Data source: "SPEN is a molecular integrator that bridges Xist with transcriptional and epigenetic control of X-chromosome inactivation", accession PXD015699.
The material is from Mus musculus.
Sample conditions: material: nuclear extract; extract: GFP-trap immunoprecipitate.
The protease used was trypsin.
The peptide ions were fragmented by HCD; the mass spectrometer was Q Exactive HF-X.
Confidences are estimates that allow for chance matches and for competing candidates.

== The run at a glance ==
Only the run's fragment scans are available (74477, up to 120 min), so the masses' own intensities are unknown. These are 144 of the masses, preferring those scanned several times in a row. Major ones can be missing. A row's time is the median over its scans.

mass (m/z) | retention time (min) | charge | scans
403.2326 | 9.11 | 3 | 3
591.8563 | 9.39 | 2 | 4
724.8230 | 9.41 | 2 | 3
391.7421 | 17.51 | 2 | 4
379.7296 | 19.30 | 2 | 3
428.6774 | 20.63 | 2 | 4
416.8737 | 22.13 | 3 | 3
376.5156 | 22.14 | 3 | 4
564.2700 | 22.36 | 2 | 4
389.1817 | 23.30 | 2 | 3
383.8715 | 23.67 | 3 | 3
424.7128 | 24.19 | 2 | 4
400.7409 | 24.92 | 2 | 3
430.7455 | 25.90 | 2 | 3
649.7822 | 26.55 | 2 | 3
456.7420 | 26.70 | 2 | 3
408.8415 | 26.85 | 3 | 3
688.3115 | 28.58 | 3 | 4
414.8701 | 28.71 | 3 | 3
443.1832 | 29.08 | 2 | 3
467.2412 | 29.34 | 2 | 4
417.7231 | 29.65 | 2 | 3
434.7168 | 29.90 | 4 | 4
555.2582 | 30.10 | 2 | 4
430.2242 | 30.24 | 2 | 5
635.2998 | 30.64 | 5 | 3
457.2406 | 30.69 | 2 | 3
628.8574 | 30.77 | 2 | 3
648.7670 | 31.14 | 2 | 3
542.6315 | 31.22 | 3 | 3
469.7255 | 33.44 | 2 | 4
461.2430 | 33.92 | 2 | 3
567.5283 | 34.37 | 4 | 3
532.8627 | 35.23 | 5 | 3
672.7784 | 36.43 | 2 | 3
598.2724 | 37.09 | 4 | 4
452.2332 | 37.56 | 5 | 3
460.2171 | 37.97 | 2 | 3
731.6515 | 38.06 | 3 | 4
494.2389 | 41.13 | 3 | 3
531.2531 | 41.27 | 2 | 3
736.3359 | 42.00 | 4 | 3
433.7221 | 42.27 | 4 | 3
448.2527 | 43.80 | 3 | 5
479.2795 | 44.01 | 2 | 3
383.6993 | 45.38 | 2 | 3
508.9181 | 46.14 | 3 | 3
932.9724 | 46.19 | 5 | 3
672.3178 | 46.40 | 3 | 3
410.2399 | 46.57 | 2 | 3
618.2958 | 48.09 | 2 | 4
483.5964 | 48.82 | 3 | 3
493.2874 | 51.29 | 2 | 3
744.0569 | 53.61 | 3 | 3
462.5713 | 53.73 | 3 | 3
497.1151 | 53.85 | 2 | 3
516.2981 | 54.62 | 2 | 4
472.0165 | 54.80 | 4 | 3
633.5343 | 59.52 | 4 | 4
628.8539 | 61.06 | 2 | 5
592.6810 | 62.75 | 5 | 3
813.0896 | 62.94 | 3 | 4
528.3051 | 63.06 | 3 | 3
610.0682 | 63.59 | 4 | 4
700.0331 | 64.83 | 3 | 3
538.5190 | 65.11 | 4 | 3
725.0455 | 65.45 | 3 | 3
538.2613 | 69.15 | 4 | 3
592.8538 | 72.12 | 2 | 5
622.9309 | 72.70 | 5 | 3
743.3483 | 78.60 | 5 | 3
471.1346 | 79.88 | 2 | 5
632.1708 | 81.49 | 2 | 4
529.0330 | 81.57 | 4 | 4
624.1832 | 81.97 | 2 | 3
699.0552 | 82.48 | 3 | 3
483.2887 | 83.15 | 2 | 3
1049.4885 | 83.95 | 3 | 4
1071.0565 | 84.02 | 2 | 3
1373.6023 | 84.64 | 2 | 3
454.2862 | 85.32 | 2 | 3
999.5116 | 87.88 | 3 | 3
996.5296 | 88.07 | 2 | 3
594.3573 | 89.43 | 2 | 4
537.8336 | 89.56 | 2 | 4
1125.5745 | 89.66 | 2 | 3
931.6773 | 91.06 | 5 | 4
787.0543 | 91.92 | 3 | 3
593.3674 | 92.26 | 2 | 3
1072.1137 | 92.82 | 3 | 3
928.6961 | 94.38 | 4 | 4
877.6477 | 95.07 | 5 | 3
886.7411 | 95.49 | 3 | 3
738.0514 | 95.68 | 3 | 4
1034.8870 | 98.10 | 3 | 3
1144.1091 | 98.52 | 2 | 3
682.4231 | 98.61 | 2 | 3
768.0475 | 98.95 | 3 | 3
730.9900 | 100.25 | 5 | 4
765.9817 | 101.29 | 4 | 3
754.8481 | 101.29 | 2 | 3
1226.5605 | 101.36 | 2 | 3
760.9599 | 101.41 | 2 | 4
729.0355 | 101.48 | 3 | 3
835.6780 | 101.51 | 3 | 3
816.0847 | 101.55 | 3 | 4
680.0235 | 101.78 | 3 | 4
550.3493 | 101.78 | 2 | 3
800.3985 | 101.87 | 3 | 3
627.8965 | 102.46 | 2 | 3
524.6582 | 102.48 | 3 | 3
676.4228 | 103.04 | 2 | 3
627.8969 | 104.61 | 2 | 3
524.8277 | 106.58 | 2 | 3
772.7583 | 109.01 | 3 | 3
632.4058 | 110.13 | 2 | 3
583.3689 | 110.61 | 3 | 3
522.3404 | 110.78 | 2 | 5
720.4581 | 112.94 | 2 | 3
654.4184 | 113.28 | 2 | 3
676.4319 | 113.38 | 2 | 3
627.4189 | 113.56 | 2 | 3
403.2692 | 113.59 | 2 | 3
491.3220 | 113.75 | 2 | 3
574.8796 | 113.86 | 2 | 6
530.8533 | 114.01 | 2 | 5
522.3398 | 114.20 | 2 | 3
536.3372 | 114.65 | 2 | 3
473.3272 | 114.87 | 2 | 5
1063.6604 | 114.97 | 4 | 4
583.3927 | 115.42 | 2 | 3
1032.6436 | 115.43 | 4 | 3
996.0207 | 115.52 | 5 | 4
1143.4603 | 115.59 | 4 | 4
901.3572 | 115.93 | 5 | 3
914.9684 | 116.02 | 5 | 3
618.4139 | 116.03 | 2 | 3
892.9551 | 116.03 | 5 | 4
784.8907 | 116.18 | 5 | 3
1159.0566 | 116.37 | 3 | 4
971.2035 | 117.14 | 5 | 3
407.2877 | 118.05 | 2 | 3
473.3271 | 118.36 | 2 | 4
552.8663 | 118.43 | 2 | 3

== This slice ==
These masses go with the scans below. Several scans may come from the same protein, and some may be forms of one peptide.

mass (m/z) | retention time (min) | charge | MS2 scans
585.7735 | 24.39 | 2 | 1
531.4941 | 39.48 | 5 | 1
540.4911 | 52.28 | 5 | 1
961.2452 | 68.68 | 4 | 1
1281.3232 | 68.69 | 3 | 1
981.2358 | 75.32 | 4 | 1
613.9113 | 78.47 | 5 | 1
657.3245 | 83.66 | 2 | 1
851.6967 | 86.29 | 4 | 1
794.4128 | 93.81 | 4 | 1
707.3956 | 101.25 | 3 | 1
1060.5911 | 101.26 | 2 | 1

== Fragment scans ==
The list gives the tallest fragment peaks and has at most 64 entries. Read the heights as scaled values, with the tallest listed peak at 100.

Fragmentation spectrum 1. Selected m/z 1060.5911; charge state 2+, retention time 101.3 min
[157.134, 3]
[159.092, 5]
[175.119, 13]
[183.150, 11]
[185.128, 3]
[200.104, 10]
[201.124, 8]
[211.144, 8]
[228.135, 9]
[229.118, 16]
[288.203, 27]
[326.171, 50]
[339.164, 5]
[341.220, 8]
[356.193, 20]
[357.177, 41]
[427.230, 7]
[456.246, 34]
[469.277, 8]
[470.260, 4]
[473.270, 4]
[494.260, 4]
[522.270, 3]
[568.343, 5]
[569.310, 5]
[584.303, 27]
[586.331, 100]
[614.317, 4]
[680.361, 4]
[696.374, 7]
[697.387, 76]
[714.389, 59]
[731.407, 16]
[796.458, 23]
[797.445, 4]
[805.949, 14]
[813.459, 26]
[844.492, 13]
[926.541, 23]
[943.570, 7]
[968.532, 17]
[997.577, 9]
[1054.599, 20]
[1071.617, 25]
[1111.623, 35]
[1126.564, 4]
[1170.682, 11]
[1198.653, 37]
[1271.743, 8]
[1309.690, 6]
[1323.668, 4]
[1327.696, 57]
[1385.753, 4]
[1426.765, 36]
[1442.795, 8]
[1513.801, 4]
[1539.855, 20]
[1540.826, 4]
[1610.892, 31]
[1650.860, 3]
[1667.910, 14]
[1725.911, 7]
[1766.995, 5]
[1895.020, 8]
Call: ALPLDPAGNTVGAVIGSALDLR (99%)
Annotated peaks: a2 157.134, y1 175.119, b2 185.128, internal VGA 228.135, y2 288.203, internal PLD 326.171, internal GAVI 341.220, internal PLDPA 494.260, y7 731.407, y17-NH3(2+) 797.445, y17(2+) 805.949, y8 844.492, y9-NH3 926.541, y9 943.570, y20(2+) 968.532, y10-NH3 997.577, y11-NH3 1054.599, y11 1071.617, y12 1170.682, y13 1271.743, y15 1442.795, y17 1610.892, y18 1725.911

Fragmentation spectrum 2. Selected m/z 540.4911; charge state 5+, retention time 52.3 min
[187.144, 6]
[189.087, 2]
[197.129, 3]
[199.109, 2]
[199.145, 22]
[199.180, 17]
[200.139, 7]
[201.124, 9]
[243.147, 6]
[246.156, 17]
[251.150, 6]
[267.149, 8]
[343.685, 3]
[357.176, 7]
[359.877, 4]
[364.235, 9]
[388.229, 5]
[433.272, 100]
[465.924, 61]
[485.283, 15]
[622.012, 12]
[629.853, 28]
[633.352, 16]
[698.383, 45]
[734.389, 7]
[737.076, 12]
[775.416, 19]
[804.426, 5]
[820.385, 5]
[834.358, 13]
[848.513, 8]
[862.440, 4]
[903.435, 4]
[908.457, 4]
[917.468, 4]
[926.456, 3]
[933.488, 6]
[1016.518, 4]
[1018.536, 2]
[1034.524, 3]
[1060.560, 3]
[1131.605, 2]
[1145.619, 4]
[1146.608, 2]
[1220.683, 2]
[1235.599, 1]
Call: VVLSLQHAPDATSNSTPDPQRVPLR (90%)
Annotated peaks: b2 199.145, y9(3+) 359.877, y7(2+) 433.272, y11(2+) 633.352, y14-H2O(2+) 775.416, b23(3+) 804.426, b8 848.513, b18-H2O(2+) 908.457, b18(2+) 917.468, b10 1060.560, b11 1131.605

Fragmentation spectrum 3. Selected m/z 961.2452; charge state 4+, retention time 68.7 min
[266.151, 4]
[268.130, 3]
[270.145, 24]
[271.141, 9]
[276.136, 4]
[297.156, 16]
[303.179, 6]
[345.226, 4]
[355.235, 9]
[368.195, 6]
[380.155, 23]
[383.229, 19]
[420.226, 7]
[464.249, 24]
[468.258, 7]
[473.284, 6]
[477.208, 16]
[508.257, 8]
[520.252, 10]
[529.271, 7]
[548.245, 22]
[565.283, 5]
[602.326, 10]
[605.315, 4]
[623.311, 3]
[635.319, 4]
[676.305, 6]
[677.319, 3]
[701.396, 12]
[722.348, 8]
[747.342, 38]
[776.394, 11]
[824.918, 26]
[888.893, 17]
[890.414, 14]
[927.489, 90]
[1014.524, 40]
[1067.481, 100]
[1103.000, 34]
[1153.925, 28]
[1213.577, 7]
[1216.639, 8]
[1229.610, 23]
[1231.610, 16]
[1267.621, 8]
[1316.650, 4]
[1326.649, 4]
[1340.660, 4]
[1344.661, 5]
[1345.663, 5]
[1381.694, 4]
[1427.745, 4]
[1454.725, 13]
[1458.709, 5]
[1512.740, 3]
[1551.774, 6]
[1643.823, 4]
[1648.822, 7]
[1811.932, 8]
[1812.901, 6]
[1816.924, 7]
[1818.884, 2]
Call: TAPLPPAGQATTFQMTLNGKPAPPPQSQSPEVEQLGR (90%)
Annotated peaks: internal PPA 266.151, b3 270.145, internal FQ 276.136, y3 345.226, a4 355.235, b4 383.229, internal PPPQ 420.226, y8(2+) 464.249, y4 473.284, y5 602.326, internal PPPQSQ 635.319, y6 701.396, y14(2+) 776.394, y15(2+) 824.918, y8 927.489, y9 1014.524, y33(3+) 1153.925, y11 1229.610, y12-NH3 1340.660, y13 1454.725, b15 1512.740, y14 1551.774, y15 1648.822, y17 1816.924

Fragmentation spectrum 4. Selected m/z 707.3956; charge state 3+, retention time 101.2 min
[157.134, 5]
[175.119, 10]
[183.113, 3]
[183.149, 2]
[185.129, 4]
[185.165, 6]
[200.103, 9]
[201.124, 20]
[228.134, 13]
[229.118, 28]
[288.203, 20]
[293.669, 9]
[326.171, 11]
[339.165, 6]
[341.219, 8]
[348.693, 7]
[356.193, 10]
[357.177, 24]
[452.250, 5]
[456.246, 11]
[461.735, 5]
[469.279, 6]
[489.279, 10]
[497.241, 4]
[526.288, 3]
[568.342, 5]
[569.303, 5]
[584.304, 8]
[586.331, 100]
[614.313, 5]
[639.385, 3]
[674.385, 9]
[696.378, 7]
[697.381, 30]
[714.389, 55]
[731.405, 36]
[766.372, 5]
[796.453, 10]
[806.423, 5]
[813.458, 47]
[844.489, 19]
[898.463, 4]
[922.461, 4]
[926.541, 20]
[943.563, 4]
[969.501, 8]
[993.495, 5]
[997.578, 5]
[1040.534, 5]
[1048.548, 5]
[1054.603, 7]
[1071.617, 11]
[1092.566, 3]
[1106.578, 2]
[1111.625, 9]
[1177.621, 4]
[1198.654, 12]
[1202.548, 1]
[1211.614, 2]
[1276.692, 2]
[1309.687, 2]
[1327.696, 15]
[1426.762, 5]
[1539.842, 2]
The same neutral mass as scan 1, in a different charge state and at about the same time. Shared peaks include scan 1's b2, y1, y2, y7, y8, y9 and y11.
Call: ALPLDPAGNTVGAVIGSALDLR (90%)
Annotated peaks: a2 157.134, y1 175.119, b2 185.129, internal VGA 228.134, y2 288.203, internal PLD 326.171, internal GAVI 341.219, y6 674.385, y7 731.405, y8 844.489, y9 943.563, y10-NH3 997.578, y11 1071.617, b12 1106.578, b13 1177.621, b14 1276.692

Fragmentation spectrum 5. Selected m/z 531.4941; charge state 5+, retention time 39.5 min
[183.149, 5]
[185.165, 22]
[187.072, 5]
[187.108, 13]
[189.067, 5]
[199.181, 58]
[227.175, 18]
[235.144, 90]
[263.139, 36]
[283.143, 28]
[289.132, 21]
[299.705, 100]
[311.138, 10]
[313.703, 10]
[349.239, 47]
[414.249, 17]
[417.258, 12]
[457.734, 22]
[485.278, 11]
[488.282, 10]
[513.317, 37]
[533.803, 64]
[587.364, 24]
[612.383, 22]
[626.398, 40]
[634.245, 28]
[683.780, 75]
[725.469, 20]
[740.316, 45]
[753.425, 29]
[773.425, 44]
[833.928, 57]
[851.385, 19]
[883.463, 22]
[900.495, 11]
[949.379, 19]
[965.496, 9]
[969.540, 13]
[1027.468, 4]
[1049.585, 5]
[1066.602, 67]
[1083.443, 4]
Call: RKEVIVYVDDNQKPPVGEGLNRK (99%)
Annotated peaks: b5(2+) 313.703, b3 414.249, y3 417.258, y9(2+) 485.278, b4 513.317, y10(2+) 533.803, y5 587.364, b5 626.398, b6 725.469, y7 773.425, y15(2+) 833.928, y16(2+) 883.463, y9 969.540, y10-NH3 1049.585, y10 1066.602

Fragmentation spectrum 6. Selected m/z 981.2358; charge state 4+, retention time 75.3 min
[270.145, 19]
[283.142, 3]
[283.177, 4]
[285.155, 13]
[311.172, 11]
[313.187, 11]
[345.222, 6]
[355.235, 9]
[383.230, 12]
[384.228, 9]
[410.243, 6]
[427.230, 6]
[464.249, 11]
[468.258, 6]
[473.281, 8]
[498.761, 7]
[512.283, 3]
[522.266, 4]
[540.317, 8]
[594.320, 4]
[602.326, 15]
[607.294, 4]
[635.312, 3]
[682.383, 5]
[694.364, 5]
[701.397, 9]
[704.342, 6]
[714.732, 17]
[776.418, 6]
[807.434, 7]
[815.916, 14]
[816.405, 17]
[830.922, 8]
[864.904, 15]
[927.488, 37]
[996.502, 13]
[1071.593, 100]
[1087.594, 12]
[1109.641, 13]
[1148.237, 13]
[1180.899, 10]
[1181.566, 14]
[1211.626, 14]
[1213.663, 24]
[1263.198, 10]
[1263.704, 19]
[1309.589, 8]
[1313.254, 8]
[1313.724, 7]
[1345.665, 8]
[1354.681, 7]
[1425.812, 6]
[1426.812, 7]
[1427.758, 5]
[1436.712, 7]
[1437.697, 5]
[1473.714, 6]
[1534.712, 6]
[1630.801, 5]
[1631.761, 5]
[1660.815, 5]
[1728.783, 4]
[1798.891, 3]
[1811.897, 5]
Relative to scan 3, this peptide measures about 79.96 Da heavier. Shared peaks include that scan's b3, b4, y3, y4, y5, y6, y8 and y8(2+). Shifted by that mass, divided by the ion's charge: that scan's y11 to 1309.589, y13 to 1534.712, y14 to 1631.761, y15 to 1728.783, y15(2+) to 864.904.
Call: TAPLPPAGQATTFQMTLNGKPAPPPQSQS[Phospho]PEVEQLGR (90%)
Annotated peaks: b3 270.145, internal GKP 283.177, internal LNG 285.155, y3 345.222, a4 355.235, b4 383.230, y8(2+) 464.249, y4 473.281, y9-H3PO4(2+) 498.761, internal PPAGQA 522.266, y5 602.326, internal PPPQSQ 635.312, y6 701.397, y15-H3PO4(2+) 815.916, y15(2+) 864.904, y8 927.488, y9-H3PO4 996.502, y32(3+) 1148.237, y11 1309.589, y13-H3PO4 1436.712, y13 1534.712, y15-H3PO4 1630.801, y14 1631.761, b32(2+) 1660.815, y15 1728.783, y17-H3PO4 1798.891

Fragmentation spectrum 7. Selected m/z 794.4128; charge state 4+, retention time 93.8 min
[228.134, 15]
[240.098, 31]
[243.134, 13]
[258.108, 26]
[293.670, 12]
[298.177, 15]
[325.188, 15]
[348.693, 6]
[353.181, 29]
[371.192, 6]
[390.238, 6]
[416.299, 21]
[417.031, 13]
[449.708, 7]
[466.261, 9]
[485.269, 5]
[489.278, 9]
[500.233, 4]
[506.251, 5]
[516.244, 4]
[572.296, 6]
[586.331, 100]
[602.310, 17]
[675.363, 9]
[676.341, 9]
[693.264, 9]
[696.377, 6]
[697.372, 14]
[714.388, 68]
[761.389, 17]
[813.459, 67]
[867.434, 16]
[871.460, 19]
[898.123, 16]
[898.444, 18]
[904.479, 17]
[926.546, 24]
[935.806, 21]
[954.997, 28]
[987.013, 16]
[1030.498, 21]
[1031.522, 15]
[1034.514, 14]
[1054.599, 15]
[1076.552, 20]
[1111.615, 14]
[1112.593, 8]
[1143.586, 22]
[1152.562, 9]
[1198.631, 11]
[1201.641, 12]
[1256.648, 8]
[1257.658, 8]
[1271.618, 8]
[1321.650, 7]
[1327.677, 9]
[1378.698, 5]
Call: EQILEEFSKVTEGLTDVILYHQPDDKK (90%)
Annotated peaks: b2-H2O 240.098, b2 258.108, b3-H2O 353.181, b3 371.192, y3 390.238, b4-H2O 466.261, y9(2+) 572.296, y5 602.310, y7 867.434, y15(2+) 871.460, y8 1030.498, y9 1143.586, y10 1256.648, y10 M+1 1257.658

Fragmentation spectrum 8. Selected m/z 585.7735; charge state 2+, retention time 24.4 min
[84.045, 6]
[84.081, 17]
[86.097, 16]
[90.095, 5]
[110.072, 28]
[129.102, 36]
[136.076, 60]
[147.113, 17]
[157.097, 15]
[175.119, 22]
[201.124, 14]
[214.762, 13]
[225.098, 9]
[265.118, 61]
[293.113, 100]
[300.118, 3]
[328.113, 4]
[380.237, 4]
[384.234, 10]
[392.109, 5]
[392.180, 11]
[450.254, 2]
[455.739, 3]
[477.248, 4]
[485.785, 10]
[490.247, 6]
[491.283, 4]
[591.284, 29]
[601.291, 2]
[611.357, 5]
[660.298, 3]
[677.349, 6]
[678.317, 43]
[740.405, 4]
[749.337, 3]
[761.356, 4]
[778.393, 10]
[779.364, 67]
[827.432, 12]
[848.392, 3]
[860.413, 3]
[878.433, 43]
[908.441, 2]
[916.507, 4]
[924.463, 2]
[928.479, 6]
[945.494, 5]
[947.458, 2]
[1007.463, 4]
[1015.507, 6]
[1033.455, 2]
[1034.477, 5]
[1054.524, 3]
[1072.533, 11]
Call: none found

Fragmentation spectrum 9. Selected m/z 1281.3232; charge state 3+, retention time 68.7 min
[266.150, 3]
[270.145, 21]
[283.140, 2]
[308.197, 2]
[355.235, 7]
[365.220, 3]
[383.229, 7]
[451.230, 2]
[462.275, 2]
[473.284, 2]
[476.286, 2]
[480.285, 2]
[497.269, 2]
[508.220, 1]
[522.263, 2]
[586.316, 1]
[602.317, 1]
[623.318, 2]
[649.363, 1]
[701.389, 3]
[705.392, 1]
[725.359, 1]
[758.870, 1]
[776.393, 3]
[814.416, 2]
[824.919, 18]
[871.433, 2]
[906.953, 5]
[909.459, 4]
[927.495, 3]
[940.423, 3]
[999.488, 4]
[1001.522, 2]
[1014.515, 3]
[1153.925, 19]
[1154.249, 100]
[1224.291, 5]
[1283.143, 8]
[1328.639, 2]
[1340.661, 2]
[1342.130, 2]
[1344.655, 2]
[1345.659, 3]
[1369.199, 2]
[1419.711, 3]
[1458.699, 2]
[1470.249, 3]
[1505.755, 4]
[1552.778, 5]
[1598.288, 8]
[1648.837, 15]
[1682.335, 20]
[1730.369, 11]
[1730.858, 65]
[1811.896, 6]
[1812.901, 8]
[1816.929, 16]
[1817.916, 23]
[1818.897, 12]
Same neutral mass as scan 3, at another charge and at about the same time. Recurring here: that scan's y5, y6, y8, y9, y14(2+), y15, y15(2+) and y17.
Call: TAPLPPAGQATTFQMTLNGKPAPPPQSQSPEVEQLGR (90%)
Annotated peaks: internal PPA 266.150, b3 270.145, internal PLP 308.197, a4 355.235, b4-H2O 365.220, b4 383.229, internal PPAGQ 451.230, b5-H2O 462.275, y4 473.284, internal PLPPA 476.286, b5 480.285, internal TFQM 508.220, y5 602.317, y6 701.389, b8 705.392, y14(2+) 776.393, y15(2+) 824.919, y8 927.495, y19(2+) 1001.522, y9 1014.515, y12-NH3 1340.661, y15 1648.837, y33(2+) 1730.369, y17 1816.929

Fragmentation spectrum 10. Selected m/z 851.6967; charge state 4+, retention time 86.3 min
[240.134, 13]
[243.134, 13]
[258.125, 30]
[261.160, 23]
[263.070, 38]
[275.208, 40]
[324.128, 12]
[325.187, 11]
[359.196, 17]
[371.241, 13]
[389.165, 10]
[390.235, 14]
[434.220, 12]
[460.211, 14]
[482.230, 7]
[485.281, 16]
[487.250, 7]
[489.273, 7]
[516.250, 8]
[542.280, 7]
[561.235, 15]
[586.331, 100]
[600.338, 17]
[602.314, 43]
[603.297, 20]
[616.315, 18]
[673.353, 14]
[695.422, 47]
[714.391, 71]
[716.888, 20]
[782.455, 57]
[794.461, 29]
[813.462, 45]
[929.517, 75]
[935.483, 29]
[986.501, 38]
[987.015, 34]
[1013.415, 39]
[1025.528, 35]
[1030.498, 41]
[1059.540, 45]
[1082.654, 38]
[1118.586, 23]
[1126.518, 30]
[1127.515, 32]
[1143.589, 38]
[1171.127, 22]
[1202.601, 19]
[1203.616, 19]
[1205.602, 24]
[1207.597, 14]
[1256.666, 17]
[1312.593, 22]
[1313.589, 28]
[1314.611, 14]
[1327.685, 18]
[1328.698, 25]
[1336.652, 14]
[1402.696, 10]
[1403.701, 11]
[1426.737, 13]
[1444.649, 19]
Compared with scan 7, the neutral mass is about 229.14 Da heavier. Recurring here: that scan's y3, y5, y8, y9 and y10. Shifted by that mass: that scan's b2 to 487.250 (b4 here), b3 to 600.338 (b5 here).
Call: TKEQILEEFSKVTEGLTDVILYHQPDDKK (90%)
Annotated peaks: y2 275.208, b3 359.196, y3 390.235, y7(2+) 434.220, b4 487.250, b5 600.338, y5 602.314, b10(2+) 603.297, b12(2+) 716.888, y24(3+) 935.483, y17(2+) 986.501, y8 1030.498, b9 1118.586, y9 1143.589, b10 1205.602, y10 1256.666, b23-H2O(2+) 1328.698

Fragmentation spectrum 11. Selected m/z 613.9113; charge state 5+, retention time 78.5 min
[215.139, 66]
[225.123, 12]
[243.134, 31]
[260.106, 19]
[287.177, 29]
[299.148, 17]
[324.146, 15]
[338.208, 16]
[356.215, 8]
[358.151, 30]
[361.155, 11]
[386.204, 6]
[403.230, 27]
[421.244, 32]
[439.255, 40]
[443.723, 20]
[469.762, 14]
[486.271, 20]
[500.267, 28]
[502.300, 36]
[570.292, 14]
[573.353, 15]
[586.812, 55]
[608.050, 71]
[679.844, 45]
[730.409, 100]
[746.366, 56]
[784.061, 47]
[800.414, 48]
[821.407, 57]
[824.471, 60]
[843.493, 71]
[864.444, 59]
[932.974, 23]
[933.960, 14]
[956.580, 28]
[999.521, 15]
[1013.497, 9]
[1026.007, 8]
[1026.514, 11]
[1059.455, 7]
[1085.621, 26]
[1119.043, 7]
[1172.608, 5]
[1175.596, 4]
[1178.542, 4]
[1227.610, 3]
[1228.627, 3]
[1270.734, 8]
Call: ELLTMQLADWHQLQADSFIHDERLR (99%)
Annotated peaks: a2 215.139, b2-H2O 225.123, b2 243.134, internal MQ 260.106, y4(2+) 287.177, internal WH 324.146, b3-H2O 338.208, b3 356.215, internal TMQ 361.155, b4-H2O 439.255, y7(2+) 469.762, b5-H2O 570.292, y9(2+) 586.812, y11(2+) 679.844, y18(3+) 746.366, y19(3+) 784.061, y13(2+) 800.414, y14(2+) 864.444, y15(2+) 932.974, y16(2+) 1026.007, y16(2+) M+1 1026.514, y18(2+) 1119.043, y9 1172.608, y19(2+) 1175.596
Likely also present: GHYTIGKEIIDLVLDR, charge 3, m/z 614.68; its peaks: b3 358.151, y3 403.230, y4 502.300, y6 730.409, y7 843.493, y8 956.580, b9 999.521, y9 1085.621, y11 1270.734

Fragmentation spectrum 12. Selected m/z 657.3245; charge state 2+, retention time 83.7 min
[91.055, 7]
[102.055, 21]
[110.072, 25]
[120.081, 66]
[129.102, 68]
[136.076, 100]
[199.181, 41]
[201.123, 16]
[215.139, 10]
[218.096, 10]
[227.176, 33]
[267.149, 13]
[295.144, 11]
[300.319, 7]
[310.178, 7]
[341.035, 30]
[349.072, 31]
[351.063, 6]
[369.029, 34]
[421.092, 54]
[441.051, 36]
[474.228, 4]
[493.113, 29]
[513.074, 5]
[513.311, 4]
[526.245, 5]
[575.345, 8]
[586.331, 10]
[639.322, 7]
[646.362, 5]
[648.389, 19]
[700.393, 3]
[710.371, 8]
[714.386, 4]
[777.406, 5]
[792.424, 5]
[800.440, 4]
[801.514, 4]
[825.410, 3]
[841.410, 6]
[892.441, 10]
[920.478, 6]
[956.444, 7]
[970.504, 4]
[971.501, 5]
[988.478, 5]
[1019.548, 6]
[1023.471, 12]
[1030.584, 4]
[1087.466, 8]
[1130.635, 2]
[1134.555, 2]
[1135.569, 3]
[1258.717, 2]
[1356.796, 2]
Call: LLMDMALFM[Oxidation]GR (99%)
Annotated peaks: imm F 120.081, a2 199.181, b2 227.176, y4 526.245, y5 639.322, y6 710.371, y7-CH4SO 777.406, y7 841.410, y8-CH4SO 892.441, y8 956.444, y9-CH4SO 1023.471, y9 1087.466

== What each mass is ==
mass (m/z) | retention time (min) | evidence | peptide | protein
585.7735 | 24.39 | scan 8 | no label | -
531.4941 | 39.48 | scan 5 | RKEVIVYVDDNQKPPVGEGLNRK | Nup98
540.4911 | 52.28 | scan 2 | VVLSLQHAPDATSNSTPDPQRVPLR | Nup98
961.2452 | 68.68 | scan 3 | TAPLPPAGQATTFQMTLNGKPAPPPQSQSPEVEQLGR | Nup98
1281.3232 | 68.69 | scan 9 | TAPLPPAGQATTFQMTLNGKPAPPPQSQSPEVEQLGR | Nup98
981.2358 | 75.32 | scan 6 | TAPLPPAGQATTFQMTLNGKPAPPPQSQS[Phospho]PEVEQLGR | Nup98
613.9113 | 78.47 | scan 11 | ELLTMQLADWHQLQADSFIHDERLR | Nup98
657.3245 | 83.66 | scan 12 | LLMDMALFM[Oxidation]GR | Nup98
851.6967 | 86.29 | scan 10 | TKEQILEEFSKVTEGLTDVILYHQPDDKK | Syncrip
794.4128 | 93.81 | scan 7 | EQILEEFSKVTEGLTDVILYHQPDDKK | Syncrip
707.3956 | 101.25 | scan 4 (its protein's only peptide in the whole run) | ALPLDPAGNTVGAVIGSALDLR | Unkl (rests on one peptide)
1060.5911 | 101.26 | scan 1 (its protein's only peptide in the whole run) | ALPLDPAGNTVGAVIGSALDLR | Unkl (rests on one peptide)

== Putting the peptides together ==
- Scans 2, 3, 5, 6, 9, 11 and 12: 5 peptides of Nuclear pore complex protein Nup98-Nup96 (Nup98, Q6PFD9). These scans cover residues 796-818, 906-942, 1130-1140, 1372-1396 and 1756-1780 of its 1816 residues.
- Scans 7 and 10: 2 peptides of Heterogeneous nuclear ribonucleoprotein Q (Syncrip, Q7TMK9). These scans cover residues 255-283 of its 623 residues.